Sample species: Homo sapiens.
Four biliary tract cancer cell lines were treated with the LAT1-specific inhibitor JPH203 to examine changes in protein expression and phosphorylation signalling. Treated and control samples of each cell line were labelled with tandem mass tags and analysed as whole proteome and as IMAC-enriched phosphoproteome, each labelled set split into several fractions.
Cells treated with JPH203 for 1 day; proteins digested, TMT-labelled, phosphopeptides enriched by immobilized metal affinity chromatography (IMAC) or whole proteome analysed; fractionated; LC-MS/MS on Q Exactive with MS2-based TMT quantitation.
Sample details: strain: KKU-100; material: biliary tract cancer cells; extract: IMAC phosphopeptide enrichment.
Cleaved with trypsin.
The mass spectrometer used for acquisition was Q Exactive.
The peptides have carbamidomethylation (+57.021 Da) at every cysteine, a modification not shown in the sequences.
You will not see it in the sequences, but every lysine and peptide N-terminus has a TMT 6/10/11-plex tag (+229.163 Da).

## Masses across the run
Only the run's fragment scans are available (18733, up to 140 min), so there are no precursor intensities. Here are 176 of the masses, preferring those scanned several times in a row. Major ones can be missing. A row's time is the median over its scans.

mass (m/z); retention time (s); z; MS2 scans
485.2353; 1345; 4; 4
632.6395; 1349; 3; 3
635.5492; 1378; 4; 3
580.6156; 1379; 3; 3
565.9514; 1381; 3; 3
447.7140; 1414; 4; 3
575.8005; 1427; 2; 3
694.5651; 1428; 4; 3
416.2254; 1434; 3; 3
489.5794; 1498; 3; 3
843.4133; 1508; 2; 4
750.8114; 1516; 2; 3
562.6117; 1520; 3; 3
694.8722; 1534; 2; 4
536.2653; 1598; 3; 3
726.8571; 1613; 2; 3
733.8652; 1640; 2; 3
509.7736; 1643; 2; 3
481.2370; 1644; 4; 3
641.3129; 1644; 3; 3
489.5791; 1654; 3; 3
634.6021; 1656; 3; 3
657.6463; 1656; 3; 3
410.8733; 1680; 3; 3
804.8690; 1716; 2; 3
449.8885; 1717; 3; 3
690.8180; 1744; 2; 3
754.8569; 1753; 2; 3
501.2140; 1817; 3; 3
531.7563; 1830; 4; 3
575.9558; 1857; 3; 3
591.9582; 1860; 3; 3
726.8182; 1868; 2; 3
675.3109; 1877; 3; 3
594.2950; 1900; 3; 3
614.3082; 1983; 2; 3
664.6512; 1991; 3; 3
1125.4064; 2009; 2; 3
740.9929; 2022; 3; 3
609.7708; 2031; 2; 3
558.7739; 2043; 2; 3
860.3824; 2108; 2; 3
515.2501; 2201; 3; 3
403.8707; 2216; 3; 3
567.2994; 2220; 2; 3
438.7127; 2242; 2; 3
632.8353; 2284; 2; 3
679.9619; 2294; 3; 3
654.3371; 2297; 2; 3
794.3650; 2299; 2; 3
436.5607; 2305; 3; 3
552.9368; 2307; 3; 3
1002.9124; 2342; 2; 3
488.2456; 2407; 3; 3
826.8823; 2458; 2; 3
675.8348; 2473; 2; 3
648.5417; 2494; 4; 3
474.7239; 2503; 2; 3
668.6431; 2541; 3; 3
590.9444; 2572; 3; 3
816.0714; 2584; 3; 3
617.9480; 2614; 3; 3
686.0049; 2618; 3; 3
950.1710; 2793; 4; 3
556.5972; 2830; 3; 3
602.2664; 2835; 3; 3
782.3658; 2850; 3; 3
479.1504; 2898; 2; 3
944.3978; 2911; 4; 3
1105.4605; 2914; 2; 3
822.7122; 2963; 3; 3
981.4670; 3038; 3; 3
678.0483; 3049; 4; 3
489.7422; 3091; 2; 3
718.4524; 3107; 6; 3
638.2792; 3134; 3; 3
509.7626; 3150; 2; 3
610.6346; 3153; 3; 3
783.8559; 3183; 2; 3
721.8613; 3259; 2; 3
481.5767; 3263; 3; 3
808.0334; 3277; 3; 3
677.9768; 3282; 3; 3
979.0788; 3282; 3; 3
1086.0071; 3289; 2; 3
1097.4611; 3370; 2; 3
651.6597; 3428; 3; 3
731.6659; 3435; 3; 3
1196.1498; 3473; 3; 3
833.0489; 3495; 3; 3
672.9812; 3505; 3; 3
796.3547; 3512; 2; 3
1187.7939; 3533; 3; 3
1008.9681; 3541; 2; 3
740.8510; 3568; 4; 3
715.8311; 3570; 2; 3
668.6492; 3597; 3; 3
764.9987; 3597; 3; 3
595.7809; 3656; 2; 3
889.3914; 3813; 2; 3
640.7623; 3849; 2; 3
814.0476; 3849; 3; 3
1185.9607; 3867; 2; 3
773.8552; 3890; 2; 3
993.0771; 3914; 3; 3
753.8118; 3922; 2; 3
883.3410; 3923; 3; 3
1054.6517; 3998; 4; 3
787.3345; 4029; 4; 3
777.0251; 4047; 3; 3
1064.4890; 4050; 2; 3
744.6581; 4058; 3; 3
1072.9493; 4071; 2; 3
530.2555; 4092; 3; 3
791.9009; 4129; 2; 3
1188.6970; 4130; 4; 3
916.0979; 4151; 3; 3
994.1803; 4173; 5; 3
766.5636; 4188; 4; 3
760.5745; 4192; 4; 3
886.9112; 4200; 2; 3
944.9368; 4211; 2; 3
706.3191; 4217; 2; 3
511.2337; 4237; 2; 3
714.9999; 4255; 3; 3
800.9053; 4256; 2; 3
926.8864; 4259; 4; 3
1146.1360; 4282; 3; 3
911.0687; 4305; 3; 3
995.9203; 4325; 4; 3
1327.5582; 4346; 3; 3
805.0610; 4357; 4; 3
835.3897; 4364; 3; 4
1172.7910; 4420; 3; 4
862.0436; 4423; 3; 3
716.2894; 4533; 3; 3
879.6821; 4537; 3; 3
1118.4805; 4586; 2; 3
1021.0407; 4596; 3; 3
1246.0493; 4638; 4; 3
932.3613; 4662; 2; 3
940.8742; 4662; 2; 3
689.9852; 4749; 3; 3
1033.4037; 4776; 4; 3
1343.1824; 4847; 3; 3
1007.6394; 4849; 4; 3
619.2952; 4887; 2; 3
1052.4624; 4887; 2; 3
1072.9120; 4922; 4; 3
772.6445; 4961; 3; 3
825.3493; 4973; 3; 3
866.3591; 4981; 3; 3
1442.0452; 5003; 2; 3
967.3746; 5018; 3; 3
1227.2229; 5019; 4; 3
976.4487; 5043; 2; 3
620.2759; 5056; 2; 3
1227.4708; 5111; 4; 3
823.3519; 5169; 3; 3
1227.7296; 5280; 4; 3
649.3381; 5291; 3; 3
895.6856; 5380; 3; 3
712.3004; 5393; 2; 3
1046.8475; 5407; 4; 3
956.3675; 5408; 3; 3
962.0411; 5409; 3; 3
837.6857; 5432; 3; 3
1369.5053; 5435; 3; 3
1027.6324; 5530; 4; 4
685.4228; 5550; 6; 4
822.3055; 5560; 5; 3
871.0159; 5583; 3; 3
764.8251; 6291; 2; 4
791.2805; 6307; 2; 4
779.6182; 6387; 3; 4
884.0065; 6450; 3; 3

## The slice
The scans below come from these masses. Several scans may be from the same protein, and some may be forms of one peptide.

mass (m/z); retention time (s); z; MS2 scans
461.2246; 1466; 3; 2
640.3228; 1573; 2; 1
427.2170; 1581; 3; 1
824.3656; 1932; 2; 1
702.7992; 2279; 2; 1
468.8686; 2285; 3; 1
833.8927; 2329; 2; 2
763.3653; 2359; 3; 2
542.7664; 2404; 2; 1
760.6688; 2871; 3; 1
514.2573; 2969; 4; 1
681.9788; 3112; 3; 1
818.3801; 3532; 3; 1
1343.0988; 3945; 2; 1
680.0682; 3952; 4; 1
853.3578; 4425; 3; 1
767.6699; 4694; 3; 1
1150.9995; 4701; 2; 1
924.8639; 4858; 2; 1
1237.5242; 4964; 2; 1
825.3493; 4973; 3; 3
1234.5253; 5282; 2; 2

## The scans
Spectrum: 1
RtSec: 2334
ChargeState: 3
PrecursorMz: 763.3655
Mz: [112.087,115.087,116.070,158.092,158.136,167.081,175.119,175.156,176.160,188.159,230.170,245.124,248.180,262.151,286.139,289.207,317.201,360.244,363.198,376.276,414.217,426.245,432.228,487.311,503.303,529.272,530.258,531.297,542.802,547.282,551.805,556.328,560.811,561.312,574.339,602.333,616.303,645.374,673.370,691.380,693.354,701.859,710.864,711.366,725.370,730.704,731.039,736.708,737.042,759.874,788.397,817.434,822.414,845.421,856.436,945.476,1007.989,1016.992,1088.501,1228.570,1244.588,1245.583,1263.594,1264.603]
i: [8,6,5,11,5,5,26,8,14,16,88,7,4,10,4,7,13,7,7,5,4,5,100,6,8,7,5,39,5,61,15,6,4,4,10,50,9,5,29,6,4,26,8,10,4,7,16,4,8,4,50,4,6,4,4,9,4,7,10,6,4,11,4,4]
Putative peptide: SDVAAN[+0.9840]GQDEKS[+79.9663]PSTSR
Confidence: 90%
From: Melanoma-associated antigen B6 (MAGEB6, Q8N7X4)
Annotation: 175.119 (y1) | 262.151 (y2) | 363.198 (y3) | 547.282 (y5) | 317.201 (b1) | 432.228 (b2) | 531.297 (b3) | 602.333 (b4) | 673.370 (b5) | 788.397 (b6) | 845.421 (b7) | 1088.501 (b9) | 158.092 (y1-NH3) | 245.124 (y2-NH3) | 529.272 (y5-H2O) | 530.258 (y5-NH3) | 616.303 (y6-H3PO4) | 551.805 (y8-H3PO4 2+) | 701.859 (y11-H3PO4 2+) | 414.217 (b2-H2O) | 822.414 (b12-H3PO4 2+) | 289.207 (a1) | 503.303 (a3) | 574.339 (a4) | 645.374 (a5) | 730.704 (prec-H3PO4 3+) | 286.139 (int. DVA) | 112.087 (imm R-NH3) | 230.170 (tag ion) | 731.039 (prec-H3PO4 3+ isotope)

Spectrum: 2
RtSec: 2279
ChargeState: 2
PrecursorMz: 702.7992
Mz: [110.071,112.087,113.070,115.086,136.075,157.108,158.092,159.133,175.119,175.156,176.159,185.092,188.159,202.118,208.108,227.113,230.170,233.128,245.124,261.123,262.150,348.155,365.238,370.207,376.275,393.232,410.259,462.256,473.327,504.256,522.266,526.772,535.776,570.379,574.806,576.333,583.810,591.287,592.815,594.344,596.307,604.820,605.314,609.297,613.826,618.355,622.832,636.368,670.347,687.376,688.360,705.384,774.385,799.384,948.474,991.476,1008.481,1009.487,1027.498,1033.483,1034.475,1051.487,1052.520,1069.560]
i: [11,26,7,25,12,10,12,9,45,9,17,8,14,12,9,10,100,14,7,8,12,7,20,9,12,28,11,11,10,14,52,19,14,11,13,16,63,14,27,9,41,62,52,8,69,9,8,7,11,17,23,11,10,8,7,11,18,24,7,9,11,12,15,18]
Putative peptide: YS[+79.9663]RS[+79.9663]PYSR
Confidence: 95%
From: Serine/arginine-rich splicing factor 8 (SRSF8, Q9BRL6)
Annotation: 175.119 (y1) | 262.150 (y2) | 522.266 (y4) | 393.232 (b1) | 157.108 (y1-H2O) | 158.092 (y1-NH3) | 245.124 (y2-NH3) | 504.256 (y4-H2O) | 591.287 (y5-H3PO4) | 462.256 (b2-H3PO4) | 618.355 (b3-H3PO4) | 365.238 (a1) | 112.087 (imm R-NH3) | 136.075 (imm Y) | 230.170 (tag ion)

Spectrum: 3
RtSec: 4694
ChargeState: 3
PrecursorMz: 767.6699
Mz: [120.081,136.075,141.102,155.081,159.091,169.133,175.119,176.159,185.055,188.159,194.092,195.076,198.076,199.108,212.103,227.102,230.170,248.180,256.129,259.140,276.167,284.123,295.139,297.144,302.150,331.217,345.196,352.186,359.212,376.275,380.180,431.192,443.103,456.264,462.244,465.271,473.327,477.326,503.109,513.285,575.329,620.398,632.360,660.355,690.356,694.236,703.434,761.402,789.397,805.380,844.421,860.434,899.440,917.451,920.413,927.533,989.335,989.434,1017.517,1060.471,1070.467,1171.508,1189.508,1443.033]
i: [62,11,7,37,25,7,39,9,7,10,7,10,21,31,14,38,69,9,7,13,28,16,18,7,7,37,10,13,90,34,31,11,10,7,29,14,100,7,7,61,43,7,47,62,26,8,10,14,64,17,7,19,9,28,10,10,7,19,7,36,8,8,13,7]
Putative peptide: EPGFEAGPEAS[+79.9663]DDDLWTR
Confidence: 99%
From: Trinucleotide repeat-containing gene 18 protein (TNRC18, O15417)
Annotation: 175.119 (y1) | 276.167 (y2) | 462.244 (y3) | 575.329 (y4) | 690.356 (y5) | 805.380 (y6) | 920.413 (y7) | 359.212 (b1) | 456.264 (b2) | 513.285 (b3) | 660.355 (b4) | 789.397 (b5) | 860.434 (b6) | 917.451 (b7) | 259.140 (y2-NH3) | 989.434 (y8-H3PO4) | 1060.471 (y9-H3PO4) | 1189.508 (y10-H3PO4) | 899.440 (b7-H2O) | 331.217 (a1) | 632.360 (a4) | 761.402 (a5) | 155.081 (int. PG) | 199.108 (int. PE-CO) | 227.102 (int. PE) | 284.123 (int. GPE) | 302.150 (int. PGF) | 431.192 (int. PGFE) | 120.081 (imm F) | 159.091 (imm W) | 230.170 (tag ion)

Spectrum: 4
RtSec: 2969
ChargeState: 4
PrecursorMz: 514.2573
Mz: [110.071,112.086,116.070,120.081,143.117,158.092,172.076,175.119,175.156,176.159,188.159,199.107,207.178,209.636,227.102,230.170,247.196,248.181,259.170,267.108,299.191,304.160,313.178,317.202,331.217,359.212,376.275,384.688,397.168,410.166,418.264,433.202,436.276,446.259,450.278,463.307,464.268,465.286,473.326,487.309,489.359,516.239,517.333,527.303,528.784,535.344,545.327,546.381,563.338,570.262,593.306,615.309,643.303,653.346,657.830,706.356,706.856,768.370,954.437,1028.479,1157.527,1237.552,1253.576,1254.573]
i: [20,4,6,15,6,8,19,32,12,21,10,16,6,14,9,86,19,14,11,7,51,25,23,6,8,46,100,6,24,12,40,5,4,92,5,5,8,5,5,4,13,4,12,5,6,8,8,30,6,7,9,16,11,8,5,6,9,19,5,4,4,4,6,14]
Putative peptide: S[+79.9663]FVPEEEKHEER
Confidence: 99%
From: PHD finger protein 14 (PHF14, O94880)
Annotation: 175.119 (y1) | 304.160 (y2) | 433.202 (y3) | 570.262 (y4) | 464.268 (y5 2+) | 528.784 (y6 2+) | 593.306 (y7 2+) | 657.830 (y8 2+) | 706.356 (y9 2+) | 397.168 (b1) | 643.303 (b3) | 158.092 (y1-NH3) | 446.259 (b2-H3PO4) | 545.327 (b3-H3PO4) | 516.239 (a2) | 615.309 (a3) | 110.071 (imm H) | 112.086 (imm R-NH3) | 120.081 (imm F) | 230.170 (tag ion) | 706.856 (y9 2+ isotope)

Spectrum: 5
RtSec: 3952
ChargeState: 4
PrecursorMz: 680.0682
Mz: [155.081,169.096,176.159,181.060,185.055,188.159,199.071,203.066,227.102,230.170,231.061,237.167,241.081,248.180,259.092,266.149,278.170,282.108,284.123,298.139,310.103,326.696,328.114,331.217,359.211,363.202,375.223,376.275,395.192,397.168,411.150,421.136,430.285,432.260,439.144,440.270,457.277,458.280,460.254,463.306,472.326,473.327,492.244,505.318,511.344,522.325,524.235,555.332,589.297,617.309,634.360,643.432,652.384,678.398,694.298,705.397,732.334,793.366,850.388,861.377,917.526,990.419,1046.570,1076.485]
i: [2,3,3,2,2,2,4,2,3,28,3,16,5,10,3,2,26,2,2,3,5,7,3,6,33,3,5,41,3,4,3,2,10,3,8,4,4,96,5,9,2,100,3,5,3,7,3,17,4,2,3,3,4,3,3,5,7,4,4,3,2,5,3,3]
Putative peptide: EVPPPPAEES[+79.9663]EEEDDDGLPK
Confidence: 90%
From: Anthrax toxin receptor 1 (ANTXR1, Q9H6X2)
Annotation: 376.275 (y1) | 473.327 (y2) | 237.167 (y2 2+) | 643.432 (y4) | 359.211 (b1) | 458.280 (b2) | 555.332 (b3) | 652.384 (b4) | 917.526 (b7) | 1046.570 (b8) | 440.270 (b2-H2O) | 331.217 (a1) | 430.285 (a2) | 169.096 (int. PA) | 203.066 (int. DD-CO) | 231.061 (int. DD) | 241.081 (int. EE-H2O) | 259.092 (int. EE) | 266.149 (int. PPA) | 298.139 (int. PAE) | 363.202 (int. PPPA) | 395.192 (int. PPAE) | 460.254 (int. PPPPA) | 492.244 (int. PPPAE) | 524.235 (int. PPAEE) | 589.297 (int. PPPPAE) | 230.170 (tag ion)

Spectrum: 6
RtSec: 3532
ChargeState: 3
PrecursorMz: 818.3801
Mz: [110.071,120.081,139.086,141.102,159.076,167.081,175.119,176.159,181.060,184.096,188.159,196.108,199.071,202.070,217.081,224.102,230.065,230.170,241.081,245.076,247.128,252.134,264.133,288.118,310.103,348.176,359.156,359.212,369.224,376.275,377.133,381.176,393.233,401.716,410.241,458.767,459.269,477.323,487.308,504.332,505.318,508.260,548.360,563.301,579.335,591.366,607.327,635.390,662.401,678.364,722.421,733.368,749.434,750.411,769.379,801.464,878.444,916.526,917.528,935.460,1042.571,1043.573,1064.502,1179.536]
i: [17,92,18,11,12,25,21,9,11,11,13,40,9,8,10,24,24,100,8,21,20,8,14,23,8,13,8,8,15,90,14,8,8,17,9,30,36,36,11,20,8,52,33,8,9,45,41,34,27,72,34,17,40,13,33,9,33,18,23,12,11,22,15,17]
Putative peptide: YDVAAEGEDEES[+79.9663]VSASQK selected as M+1
Confidence: 98%
From: Melanoma-associated antigen B6 (MAGEB6, Q8N7X4)
Annotation: 376.275 (y1) | 504.332 (y2) | 591.366 (y3) | 662.401 (y4) | 749.434 (y5) | 393.233 (b1) | 508.260 (b2) | 607.327 (b3) | 678.364 (b4) | 878.444 (b6) | 935.460 (b7) | 1064.502 (b8) | 1179.536 (b9) | 487.308 (y2-NH3) | 917.528 (y7-H3PO4) | 459.269 (y7-H3PO4 2+) | 579.335 (a3) | 230.170 (tag ion)

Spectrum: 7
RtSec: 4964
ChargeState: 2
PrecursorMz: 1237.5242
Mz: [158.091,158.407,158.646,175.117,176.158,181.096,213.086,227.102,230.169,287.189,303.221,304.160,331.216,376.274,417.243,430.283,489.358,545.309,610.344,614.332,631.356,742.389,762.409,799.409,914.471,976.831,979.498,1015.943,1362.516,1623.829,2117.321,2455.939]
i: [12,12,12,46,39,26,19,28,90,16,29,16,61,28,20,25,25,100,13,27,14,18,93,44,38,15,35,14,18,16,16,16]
Putative peptide: TVDS[+79.9663]QGPT[+79.9663]PVCT[+79.9663]PTFLER
Confidence: 95%
From: MKI67 FHA domain-interacting nucleolar phosphoprotein (NIFK, Q9BYG3)
Annotation: 175.117 (y1) | 304.160 (y2) | 417.243 (y3) | 762.409 (y6) | 331.216 (b1) | 430.283 (b2) | 545.309 (b3) | 158.091 (y1-NH3) | 614.332 (b4-H3PO4) | 742.389 (b5-H3PO4) | 799.409 (b6-H3PO4) | 303.221 (a1) | 230.169 (tag ion)

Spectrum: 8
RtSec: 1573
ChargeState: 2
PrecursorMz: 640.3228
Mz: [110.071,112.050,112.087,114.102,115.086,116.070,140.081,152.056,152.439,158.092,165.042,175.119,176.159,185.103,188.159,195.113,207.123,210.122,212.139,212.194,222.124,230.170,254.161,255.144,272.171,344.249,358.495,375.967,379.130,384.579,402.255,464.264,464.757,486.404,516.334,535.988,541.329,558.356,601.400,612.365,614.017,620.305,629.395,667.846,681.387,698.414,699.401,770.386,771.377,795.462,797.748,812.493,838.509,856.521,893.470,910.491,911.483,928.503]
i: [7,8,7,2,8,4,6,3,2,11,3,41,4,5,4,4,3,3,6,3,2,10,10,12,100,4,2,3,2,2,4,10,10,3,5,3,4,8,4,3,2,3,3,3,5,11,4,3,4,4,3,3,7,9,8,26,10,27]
Putative peptide: ATRAS[+79.9663]PDPR
Confidence: 99%
From: Trinucleotide repeat-containing gene 18 protein (TNRC18, O15417)
Annotation: 175.119 (y1) | 272.171 (y2) | 402.255 (b2) | 558.356 (b3) | 629.395 (b4) | 158.092 (y1-NH3) | 254.161 (y2-H2O) | 255.144 (y2-NH3) | 541.329 (b3-NH3) | 612.365 (b4-NH3) | 698.414 (b5-H3PO4) | 795.462 (b6-H3PO4) | 910.491 (b7-H3PO4) | 601.400 (a4) | 112.087 (imm R-NH3) | 230.170 (tag ion)

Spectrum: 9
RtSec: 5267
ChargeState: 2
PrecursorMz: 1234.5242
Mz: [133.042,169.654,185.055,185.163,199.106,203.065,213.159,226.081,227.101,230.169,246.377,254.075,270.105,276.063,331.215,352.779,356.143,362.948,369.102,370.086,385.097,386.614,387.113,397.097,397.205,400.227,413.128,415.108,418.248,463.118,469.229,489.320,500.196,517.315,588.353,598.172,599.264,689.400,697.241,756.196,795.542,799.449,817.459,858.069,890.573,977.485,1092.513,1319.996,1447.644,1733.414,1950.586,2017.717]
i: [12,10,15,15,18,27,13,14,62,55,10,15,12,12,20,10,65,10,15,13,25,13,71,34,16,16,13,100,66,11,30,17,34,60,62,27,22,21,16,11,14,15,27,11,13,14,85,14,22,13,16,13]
Putative peptide: TSVATQCDPEEIIVLS[+79.9663]DS[+79.9663]D
Confidence: 99%
From: Death domain-associated protein 6 (DAXX, Q9UER7)
Annotation: 331.215 (b1) | 418.248 (b2) | 517.315 (b3) | 588.353 (b4) | 689.400 (b5) | 817.459 (b6) | 977.485 (b7) | 1092.513 (b8) | 1447.644 (b11) | 203.065 (y2-H3PO4) | 598.172 (y5-H3PO4) | 697.241 (y6-H3PO4) | 799.449 (b6-H2O) | 489.320 (a3) | 356.143 (int. PEE) | 469.229 (int. PEEI) | 133.042 (imm C(cam)) | 230.169 (tag ion)

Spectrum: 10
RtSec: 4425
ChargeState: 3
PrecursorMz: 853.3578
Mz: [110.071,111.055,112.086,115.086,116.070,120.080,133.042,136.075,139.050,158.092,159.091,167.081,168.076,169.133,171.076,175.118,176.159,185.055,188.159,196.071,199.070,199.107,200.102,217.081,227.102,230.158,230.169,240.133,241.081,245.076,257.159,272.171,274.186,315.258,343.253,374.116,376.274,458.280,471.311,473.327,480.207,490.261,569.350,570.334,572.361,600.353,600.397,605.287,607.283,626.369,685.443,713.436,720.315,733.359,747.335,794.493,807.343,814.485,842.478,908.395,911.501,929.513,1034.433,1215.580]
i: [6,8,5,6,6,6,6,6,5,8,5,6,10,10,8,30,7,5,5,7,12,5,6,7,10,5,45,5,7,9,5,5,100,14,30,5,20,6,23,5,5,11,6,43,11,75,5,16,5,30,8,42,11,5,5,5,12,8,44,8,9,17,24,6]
Putative peptide: LQELESCS[+79.9663]GLGS[+79.9663]TSDDTDVR
Confidence: 95%
From: GTPase-activating protein and VPS9 domain-containing protein 1 (GAPVD1, Q14C86)
Annotation: 175.118 (y1) | 274.186 (y2) | 490.261 (y4) | 605.287 (y5) | 720.315 (y6) | 807.343 (y7) | 908.395 (y8) | 343.253 (b1) | 471.311 (b2) | 600.353 (b3) | 713.436 (b4) | 842.478 (b5) | 929.513 (b6) | 158.092 (y1-NH3) | 257.159 (y2-NH3) | 1034.433 (y10-H3PO4) | 911.501 (b6-H2O) | 1215.580 (b9-H3PO4) | 315.258 (a1) | 572.361 (a3) | 685.443 (a4) | 814.485 (a5) | 199.070 (int. ES-H2O) | 217.081 (int. ES) | 112.086 (imm R-NH3) | 133.042 (imm C(cam)) | 230.169 (tag ion)

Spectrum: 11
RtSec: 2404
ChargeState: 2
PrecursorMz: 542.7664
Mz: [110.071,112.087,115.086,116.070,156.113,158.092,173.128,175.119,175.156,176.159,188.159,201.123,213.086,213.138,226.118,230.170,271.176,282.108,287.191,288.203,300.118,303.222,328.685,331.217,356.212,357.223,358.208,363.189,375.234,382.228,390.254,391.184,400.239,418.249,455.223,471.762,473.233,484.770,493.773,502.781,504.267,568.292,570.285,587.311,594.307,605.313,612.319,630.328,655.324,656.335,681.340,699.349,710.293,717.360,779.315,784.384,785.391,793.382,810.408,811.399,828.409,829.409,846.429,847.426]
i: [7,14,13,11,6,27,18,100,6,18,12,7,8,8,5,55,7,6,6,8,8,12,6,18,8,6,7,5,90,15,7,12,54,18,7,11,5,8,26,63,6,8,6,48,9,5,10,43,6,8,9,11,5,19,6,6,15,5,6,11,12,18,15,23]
Putative peptide: TS[+79.9663]PDSLR
Confidence: 99%
From: Serine/arginine-rich splicing factor 8 (SRSF8, Q9BRL6) (or a close relative)
Annotation: 175.119 (y1) | 288.203 (y2) | 375.234 (y3) | 587.311 (y5) | 331.217 (b1) | 710.293 (b4) | 158.092 (y1-NH3) | 271.176 (y2-NH3) | 357.223 (y3-H2O) | 358.208 (y3-NH3) | 473.233 (y4-NH3) | 570.285 (y5-NH3) | 656.335 (y6-H3PO4) | 400.239 (b2-H3PO4) | 612.319 (b4-H3PO4) | 699.349 (b5-H3PO4) | 779.315 (b5-H2O) | 303.222 (a1) | 493.773 (prec-H3PO4 2+) | 173.128 (int. SL-CO) | 201.123 (int. SL) | 213.086 (int. PD) | 282.108 (int. PDS-H2O) | 300.118 (int. PDS) | 112.087 (imm R-NH3) | 230.170 (tag ion)

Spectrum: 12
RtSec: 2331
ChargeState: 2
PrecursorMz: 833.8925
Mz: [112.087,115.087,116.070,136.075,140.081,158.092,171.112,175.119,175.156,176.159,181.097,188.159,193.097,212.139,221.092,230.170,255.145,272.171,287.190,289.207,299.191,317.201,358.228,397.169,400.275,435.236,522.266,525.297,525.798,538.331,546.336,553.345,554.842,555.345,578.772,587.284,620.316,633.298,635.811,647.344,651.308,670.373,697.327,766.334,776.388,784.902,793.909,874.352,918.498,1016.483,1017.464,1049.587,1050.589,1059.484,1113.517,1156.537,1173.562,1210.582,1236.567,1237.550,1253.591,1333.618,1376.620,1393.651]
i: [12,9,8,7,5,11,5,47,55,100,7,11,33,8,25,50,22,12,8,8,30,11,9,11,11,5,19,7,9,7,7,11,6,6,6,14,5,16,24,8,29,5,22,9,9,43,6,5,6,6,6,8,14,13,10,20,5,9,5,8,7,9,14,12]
Putative peptide: S[+79.9663]PPPGRDESYPR
Confidence: 99%
From: Regulation of nuclear pre-mRNA domain-containing protein 2 (RPRD2, Q5VT52)
Annotation: 175.119 (y1) | 272.171 (y2) | 435.236 (y3) | 522.266 (y4) | 651.308 (y5) | 766.334 (y6) | 1173.562 (y10) | 587.284 (y10 2+) | 635.811 (y11 2+) | 397.169 (b1) | 1016.483 (b7) | 158.092 (y1-NH3) | 255.145 (y2-NH3) | 633.298 (y5-H2O) | 1059.484 (y9-NH3) | 1156.537 (y10-NH3) | 578.772 (y10-NH3 2+) | 1253.591 (y11-NH3) | 918.498 (b7-H3PO4) | 784.902 (prec-H3PO4 2+) | 620.316 (int. PPPGRD) | 112.087 (imm R-NH3) | 136.075 (imm Y) | 230.170 (tag ion)

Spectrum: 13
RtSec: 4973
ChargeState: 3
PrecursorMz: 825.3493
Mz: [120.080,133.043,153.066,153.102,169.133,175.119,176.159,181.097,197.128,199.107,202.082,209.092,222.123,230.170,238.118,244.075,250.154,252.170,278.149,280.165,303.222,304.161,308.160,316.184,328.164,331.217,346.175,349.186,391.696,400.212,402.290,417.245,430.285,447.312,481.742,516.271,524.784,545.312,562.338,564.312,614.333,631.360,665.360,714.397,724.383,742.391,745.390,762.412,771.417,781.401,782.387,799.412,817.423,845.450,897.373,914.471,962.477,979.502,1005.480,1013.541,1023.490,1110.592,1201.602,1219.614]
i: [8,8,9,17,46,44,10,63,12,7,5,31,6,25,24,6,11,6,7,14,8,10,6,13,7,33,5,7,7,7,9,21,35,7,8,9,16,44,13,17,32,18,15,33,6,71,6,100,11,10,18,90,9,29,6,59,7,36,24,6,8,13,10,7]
Same neutral mass as scan 7, at another charge and at about the same time. The peaks in common include that scan's b1, b2, b3, y1, y2, y3 and y6.
Putative peptide: TVDS[+79.9663]QGPT[+79.9663]PVCT[+79.9663]PTFLER
Confidence: 95%
From: MKI67 FHA domain-interacting nucleolar phosphoprotein (NIFK, Q9BYG3)
Annotation: 175.119 (y1) | 304.161 (y2) | 417.245 (y3) | 564.312 (y4) | 665.360 (y5) | 762.412 (y6) | 331.217 (b1) | 430.285 (b2) | 545.312 (b3) | 745.390 (y6-NH3) | 845.450 (y7-H3PO4) | 1005.480 (y8-H3PO4) | 1201.602 (y10-H3PO4) | 614.333 (b4-H3PO4) | 742.391 (b5-H3PO4) | 799.412 (b6-H3PO4) | 303.222 (a1) | 402.290 (a2) | 169.133 (int. PV-CO) | 181.097 (int. PT-H2O) | 197.128 (int. PV) | 199.107 (int. PT) | 328.164 (int. PTF-H2O) | 346.175 (int. PTF) | 120.080 (imm F) | 133.043 (imm C(cam)) | 230.170 (tag ion)

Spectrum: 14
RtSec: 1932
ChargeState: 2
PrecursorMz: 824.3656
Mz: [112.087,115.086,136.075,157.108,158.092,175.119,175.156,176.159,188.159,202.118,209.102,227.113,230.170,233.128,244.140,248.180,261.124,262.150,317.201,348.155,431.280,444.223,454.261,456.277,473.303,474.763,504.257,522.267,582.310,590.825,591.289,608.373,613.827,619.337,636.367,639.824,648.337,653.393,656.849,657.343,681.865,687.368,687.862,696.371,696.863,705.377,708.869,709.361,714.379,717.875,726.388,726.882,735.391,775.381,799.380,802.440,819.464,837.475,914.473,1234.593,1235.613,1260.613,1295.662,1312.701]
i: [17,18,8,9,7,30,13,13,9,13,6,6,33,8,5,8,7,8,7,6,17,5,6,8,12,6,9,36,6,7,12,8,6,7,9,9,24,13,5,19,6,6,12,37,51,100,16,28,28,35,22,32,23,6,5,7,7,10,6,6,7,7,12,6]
Relative to scan 2, the neutral mass is about 243.13 Da heavier. Shared peaks include scan 2's y1, y2 and y4. Shifted by that mass: scan 2's b1 to 636.367 (b3 here).
Putative peptide: SRYS[+79.9663]RS[+79.9663]PYSR
Confidence: 90%
Alternative assignments: SRYS[+79.9663]RSPYS[+79.9663]R (5%)
From: Serine/arginine-rich splicing factor 8 (SRSF8, Q9BRL6)
Annotation for the leading candidate: 175.119 (y1) | 262.150 (y2) | 522.267 (y4) | 317.201 (b1) | 473.303 (b2) | 636.367 (b3) | 157.108 (y1-H2O) | 158.092 (y1-NH3) | 244.140 (y2-H2O) | 504.257 (y4-H2O) | 591.289 (y5-H3PO4) | 456.277 (b2-NH3) | 619.337 (b3-NH3) | 608.373 (a3) | 775.381 (prec-H3PO4 2+) | 348.155 (int. PYS) | 112.087 (imm R-NH3) | 136.075 (imm Y) | 230.170 (tag ion)

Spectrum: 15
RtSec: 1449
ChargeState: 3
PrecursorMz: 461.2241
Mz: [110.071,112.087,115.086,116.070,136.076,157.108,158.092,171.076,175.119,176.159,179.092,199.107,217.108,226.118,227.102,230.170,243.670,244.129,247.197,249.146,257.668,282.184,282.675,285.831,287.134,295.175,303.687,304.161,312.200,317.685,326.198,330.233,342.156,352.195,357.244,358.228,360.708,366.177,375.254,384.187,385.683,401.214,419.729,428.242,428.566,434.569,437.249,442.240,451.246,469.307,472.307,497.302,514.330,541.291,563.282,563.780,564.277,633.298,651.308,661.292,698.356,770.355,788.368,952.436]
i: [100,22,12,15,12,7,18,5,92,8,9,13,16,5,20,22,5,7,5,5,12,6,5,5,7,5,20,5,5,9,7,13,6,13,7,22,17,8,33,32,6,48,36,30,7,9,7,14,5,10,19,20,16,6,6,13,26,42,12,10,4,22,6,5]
Putative peptide: QRHS[+79.9663]YPER
Confidence: 99%
From: GTPase-activating protein and VPS9 domain-containing protein 1 (GAPVD1, Q14C86)
Annotation: 175.119 (y1) | 304.161 (y2) | 401.214 (y3) | 564.277 (y4) | 358.228 (b1) | 514.330 (b2) | 257.668 (b2 2+) | 326.198 (b3 2+) | 157.108 (y1-H2O) | 158.092 (y1-NH3) | 287.134 (y2-NH3) | 384.187 (y3-NH3) | 633.298 (y5-H3PO4) | 770.355 (y6-H3PO4) | 385.683 (y6-H3PO4 2+) | 497.302 (b2-NH3) | 317.685 (b3-NH3 2+) | 360.708 (b4-H3PO4 2+) | 442.240 (b5-H3PO4 2+) | 330.233 (a1) | 428.566 (prec-H3PO4 3+) | 199.107 (int. PE-CO) | 227.102 (int. PE) | 110.071 (imm H) | 112.087 (imm R-NH3) | 136.076 (imm Y) | 230.170 (tag ion)

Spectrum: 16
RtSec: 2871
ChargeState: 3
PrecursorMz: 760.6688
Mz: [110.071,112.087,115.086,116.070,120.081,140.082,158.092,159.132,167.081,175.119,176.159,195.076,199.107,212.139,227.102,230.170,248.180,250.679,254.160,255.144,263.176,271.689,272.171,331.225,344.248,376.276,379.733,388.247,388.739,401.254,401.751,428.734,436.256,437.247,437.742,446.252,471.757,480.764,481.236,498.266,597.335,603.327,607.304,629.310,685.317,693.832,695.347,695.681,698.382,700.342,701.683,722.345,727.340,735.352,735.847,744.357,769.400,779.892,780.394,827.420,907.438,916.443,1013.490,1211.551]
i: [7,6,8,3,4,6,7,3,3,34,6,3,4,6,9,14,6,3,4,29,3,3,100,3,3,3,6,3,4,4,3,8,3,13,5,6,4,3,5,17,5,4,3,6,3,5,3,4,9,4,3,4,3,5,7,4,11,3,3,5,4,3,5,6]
Putative peptide: RRFS[+79.9663]DS[+79.9663]EGEETVPEPR
Confidence: 99%
From: Battenin (CLN3, Q13286)
Annotation: 175.119 (y1) | 272.171 (y2) | 498.266 (y4) | 597.335 (y5) | 698.382 (y6) | 827.420 (y7) | 1013.490 (y9) | 271.689 (b2 2+) | 158.092 (y1-NH3) | 254.160 (y2-H2O) | 255.144 (y2-NH3) | 481.236 (y4-NH3) | 1211.551 (y11-H3PO4) | 263.176 (b2-NH3 2+) | 379.733 (b4-H3PO4 2+) | 437.247 (b5-H3PO4 2+) | 199.107 (int. PE-CO) | 227.102 (int. PE) | 112.087 (imm R-NH3) | 120.081 (imm F) | 230.170 (tag ion)

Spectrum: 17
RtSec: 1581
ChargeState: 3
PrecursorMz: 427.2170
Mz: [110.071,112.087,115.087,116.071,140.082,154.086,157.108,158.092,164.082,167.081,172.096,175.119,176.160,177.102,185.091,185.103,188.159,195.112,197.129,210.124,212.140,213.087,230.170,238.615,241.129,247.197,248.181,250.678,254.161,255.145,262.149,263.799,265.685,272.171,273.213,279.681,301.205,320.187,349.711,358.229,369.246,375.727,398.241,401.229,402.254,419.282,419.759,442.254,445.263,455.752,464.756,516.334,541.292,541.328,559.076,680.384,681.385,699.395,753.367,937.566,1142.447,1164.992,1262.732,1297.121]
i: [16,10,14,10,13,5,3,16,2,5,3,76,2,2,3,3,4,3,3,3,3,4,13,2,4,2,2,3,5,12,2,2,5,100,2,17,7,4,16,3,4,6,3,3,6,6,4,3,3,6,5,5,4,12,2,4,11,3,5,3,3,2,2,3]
Same neutral mass as scan 8, in a different charge state and at about the same time. Shared peaks include that scan's b2, y1 and y2.
Putative peptide: ATRAS[+79.9663]PDPR
Confidence: 99%
From: Trinucleotide repeat-containing gene 18 protein (TNRC18, O15417)
Annotation: 175.119 (y1) | 272.171 (y2) | 301.205 (b1) | 402.254 (b2) | 279.681 (b3 2+) | 157.108 (y1-H2O) | 158.092 (y1-NH3) | 254.161 (y2-H2O) | 255.145 (y2-NH3) | 541.328 (b3-NH3) | 349.711 (b5-H3PO4 2+) | 398.241 (b6-H3PO4 2+) | 455.752 (b7-H3PO4 2+) | 273.213 (a1) | 185.091 (int. PD-CO) | 213.087 (int. PD) | 112.087 (imm R-NH3) | 230.170 (tag ion)

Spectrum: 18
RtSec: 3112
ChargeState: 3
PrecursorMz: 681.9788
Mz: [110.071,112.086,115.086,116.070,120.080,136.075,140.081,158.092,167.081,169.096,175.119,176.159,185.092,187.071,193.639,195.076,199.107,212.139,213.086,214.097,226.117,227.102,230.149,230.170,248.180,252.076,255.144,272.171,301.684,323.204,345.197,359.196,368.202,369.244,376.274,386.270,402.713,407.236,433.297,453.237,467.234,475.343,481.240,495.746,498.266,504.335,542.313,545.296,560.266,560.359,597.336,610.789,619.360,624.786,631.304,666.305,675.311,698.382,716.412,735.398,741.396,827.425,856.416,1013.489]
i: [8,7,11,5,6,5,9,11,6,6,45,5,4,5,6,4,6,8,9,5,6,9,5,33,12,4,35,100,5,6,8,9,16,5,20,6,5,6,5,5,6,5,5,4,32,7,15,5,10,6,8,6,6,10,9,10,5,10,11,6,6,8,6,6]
Relative to scan 16, the neutral mass is about 236.07 Da lighter. Shared peaks include scan 16's y1, y2, y4, y5, y6, y7 and y9.
Putative peptide: RFSDS[+79.9663]EGEETVPEPR
Confidence: 85%
Alternative assignments: RFS[+79.9663]DSEGEETVPEPR (15%)
From: Battenin (CLN3, Q13286)
Annotation for the leading candidate: 175.119 (y1) | 272.171 (y2) | 498.266 (y4) | 597.336 (y5) | 698.382 (y6) | 827.425 (y7) | 1013.489 (y9) | 386.270 (b1) | 193.639 (b1 2+) | 735.398 (b4) | 368.202 (b4 2+) | 158.092 (y1-NH3) | 255.144 (y2-NH3) | 481.240 (y4-NH3) | 301.684 (b3-H2O 2+) | 359.196 (b4-H2O 2+) | 402.713 (b5-H3PO4 2+) | 467.234 (b6-H3PO4 2+) | 495.746 (b7-H3PO4 2+) | 560.266 (b8-H3PO4 2+) | 624.786 (b9-H3PO4 2+) | 675.311 (b10-H3PO4 2+) | 187.071 (int. EG) | 199.107 (int. PE-CO) | 227.102 (int. PE) | 112.086 (imm R-NH3) | 120.080 (imm F) | 230.170 (tag ion)

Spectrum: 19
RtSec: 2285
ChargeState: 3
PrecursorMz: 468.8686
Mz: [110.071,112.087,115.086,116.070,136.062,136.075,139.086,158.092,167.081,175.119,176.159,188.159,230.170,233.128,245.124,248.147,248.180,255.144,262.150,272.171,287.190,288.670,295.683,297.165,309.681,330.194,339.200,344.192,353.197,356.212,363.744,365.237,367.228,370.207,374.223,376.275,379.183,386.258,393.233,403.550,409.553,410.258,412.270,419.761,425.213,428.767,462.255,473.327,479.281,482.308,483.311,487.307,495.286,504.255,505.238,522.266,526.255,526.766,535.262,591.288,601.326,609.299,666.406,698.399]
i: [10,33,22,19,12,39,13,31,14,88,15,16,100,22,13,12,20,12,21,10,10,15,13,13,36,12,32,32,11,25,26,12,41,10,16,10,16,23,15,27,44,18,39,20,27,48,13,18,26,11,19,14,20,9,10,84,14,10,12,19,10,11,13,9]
The same neutral mass as scan 2, at another charge and at about the same time. The peaks in common include scan 2's b1, y1, y2 and y4.
Putative peptide: YS[+79.9663]RS[+79.9663]PYSR
Confidence: 99%
From: Serine/arginine-rich splicing factor 8 (SRSF8, Q9BRL6)
Annotation: 175.119 (y1) | 262.150 (y2) | 425.213 (y3) | 522.266 (y4) | 393.233 (b1) | 158.092 (y1-NH3) | 245.124 (y2-NH3) | 504.255 (y4-H2O) | 505.238 (y4-NH3) | 591.288 (y5-H3PO4) | 462.255 (b2-H3PO4) | 309.681 (b3-H3PO4 2+) | 365.237 (a1) | 112.087 (imm R-NH3) | 136.075 (imm Y) | 230.170 (tag ion)

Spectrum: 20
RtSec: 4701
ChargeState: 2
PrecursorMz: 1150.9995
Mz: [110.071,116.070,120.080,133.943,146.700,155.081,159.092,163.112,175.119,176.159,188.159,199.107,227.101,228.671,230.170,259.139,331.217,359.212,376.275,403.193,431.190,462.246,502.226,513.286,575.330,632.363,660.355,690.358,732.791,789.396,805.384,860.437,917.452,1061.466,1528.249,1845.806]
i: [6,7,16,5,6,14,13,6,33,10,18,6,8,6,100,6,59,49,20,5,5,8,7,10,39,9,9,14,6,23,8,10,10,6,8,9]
The same neutral mass as scan 3, in a different charge state and at about the same time. The peaks in common include scan 3's b5, b6, b7, y1, y3, y4, y5 and y6.
Putative peptide: EPGFEAGPEAS[+79.9663]DDDLWTR
Confidence: 99%
From: Trinucleotide repeat-containing gene 18 protein (TNRC18, O15417)
Annotation: 175.119 (y1) | 462.246 (y3) | 575.330 (y4) | 690.358 (y5) | 805.384 (y6) | 359.212 (b1) | 513.286 (b3) | 660.355 (b4) | 789.396 (b5) | 860.437 (b6) | 917.452 (b7) | 259.139 (y2-NH3) | 331.217 (a1) | 632.363 (a4) | 155.081 (int. PG) | 199.107 (int. PE-CO) | 227.101 (int. PE) | 431.190 (int. PGFE) | 502.226 (int. PGFEA) | 120.080 (imm F) | 159.092 (imm W) | 230.170 (tag ion)

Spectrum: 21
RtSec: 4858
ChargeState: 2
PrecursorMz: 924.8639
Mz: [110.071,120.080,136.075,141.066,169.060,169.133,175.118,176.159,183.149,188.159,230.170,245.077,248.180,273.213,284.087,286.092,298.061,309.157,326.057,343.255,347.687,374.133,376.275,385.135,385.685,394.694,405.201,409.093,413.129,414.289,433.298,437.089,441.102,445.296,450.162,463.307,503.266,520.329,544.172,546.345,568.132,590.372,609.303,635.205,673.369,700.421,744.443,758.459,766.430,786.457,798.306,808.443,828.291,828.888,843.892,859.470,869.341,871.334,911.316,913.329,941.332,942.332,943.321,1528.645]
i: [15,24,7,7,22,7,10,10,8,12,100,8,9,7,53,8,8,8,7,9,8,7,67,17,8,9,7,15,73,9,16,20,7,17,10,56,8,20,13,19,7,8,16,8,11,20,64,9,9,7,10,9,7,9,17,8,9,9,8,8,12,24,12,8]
Putative peptide: not identified

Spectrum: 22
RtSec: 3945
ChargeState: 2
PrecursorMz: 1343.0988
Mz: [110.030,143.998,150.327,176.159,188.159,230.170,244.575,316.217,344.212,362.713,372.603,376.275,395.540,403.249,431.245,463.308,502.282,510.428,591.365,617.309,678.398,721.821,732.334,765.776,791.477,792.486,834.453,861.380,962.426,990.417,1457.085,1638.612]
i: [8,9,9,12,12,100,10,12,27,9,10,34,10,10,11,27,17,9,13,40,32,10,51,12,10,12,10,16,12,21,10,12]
Putative peptide: NSADDEELT[+79.9663]NDS[+79.9663]LTLSQSK
Confidence: 35%
Alternative assignments: NSADDEELTNDS[+79.9663]LT[+79.9663]LSQSK (30%); NSADDEELT[+79.9663]NDSLT[+79.9663]LSQSK (30%)
From: PHD finger protein 14 (PHF14, O94880)
Annotation for the leading candidate: 376.275 (y1) | 463.308 (y2) | 591.365 (y3) | 678.398 (y4) | 791.477 (y5) | 344.212 (b1) | 431.245 (b2) | 502.282 (b3) | 617.309 (b4) | 732.334 (b5) | 861.380 (b6) | 990.417 (b7) | 316.217 (a1) | 403.249 (a2) | 962.426 (a7) | 230.170 (tag ion)

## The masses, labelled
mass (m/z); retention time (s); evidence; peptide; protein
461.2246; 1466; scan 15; QRHS[+79.9663]YPER; GAPVD1
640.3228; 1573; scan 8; ATRAS[+79.9663]PDPR; TNRC18
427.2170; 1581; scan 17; ATRAS[+79.9663]PDPR; TNRC18
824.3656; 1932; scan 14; SRYS[+79.9663]RS[+79.9663]PYSR (site uncertain); SRSF8
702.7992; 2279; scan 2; YS[+79.9663]RS[+79.9663]PYSR; SRSF8
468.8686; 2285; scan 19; YS[+79.9663]RS[+79.9663]PYSR; SRSF8
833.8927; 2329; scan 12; S[+79.9663]PPPGRDESYPR; RPRD2
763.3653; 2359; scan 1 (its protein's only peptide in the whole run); SDVAAN[+0.9840]GQDEKS[+79.9663]PSTSR; MAGEB6 (rests on one peptide)
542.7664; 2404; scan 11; TS[+79.9663]PDSLR; SRSF8 (or a close relative)
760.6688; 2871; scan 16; RRFS[+79.9663]DS[+79.9663]EGEETVPEPR; CLN3
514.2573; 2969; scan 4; S[+79.9663]FVPEEEKHEER; PHF14
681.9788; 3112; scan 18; RFSDS[+79.9663]EGEETVPEPR (site uncertain); CLN3
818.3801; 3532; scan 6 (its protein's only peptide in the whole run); YDVAAEGEDEES[+79.9663]VSASQK selected as M+1; MAGEB6 (rests on one peptide)
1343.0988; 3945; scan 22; NSADDEELT[+79.9663]NDS[+79.9663]LTLSQSK (site uncertain); PHF14
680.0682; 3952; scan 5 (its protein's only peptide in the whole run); EVPPPPAEES[+79.9663]EEEDDDGLPK; ANTXR1 (rests on one peptide)
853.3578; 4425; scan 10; LQELESCS[+79.9663]GLGS[+79.9663]TSDDTDVR; GAPVD1
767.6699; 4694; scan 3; EPGFEAGPEAS[+79.9663]DDDLWTR; TNRC18
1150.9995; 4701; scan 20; EPGFEAGPEAS[+79.9663]DDDLWTR; TNRC18
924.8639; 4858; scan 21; not assigned; -
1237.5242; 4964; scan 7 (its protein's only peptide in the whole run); TVDS[+79.9663]QGPT[+79.9663]PVCT[+79.9663]PTFLER; NIFK (rests on one peptide)
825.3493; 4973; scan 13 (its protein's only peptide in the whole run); TVDS[+79.9663]QGPT[+79.9663]PVCT[+79.9663]PTFLER; NIFK (rests on one peptide)
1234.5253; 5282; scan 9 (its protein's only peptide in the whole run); TSVATQCDPEEIIVLS[+79.9663]DS[+79.9663]D; DAXX (rests on one peptide)

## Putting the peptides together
- Scans 1 and 6: 2 peptides of Melanoma-associated antigen B6 (MAGEB6, Q8N7X4). These scans cover residues 82-98 and 166-183 of its 407 residues.
- Scans 2, 11, 14 and 19: 3 peptides of Serine/arginine-rich splicing factor 8 (SRSF8, Q9BRL6). These scans cover residues 25-31 and 153-162 of its 282 residues. 1 of the peptides could also come from a close relative.
- Scans 3, 8, 17 and 20: 2 peptides of Trinucleotide repeat-containing gene 18 protein (TNRC18, O15417). These scans cover residues 449-457 and 1979-1996 of its 2968 residues.
- Scans 4 and 22: 2 peptides of PHD finger protein 14 (PHF14, O94880). These scans cover residues 279-297 and 835-846 of its 948 residues.
- Scans 10 and 15: 2 peptides of GTPase-activating protein and VPS9 domain-containing protein 1 (GAPVD1, Q14C86). These scans cover residues 735-754 and 889-896 of its 1478 residues.
- Scans 16 and 18: 2 peptides of Battenin (CLN3, Q13286). These scans cover residues 9-24 of its 438 residues.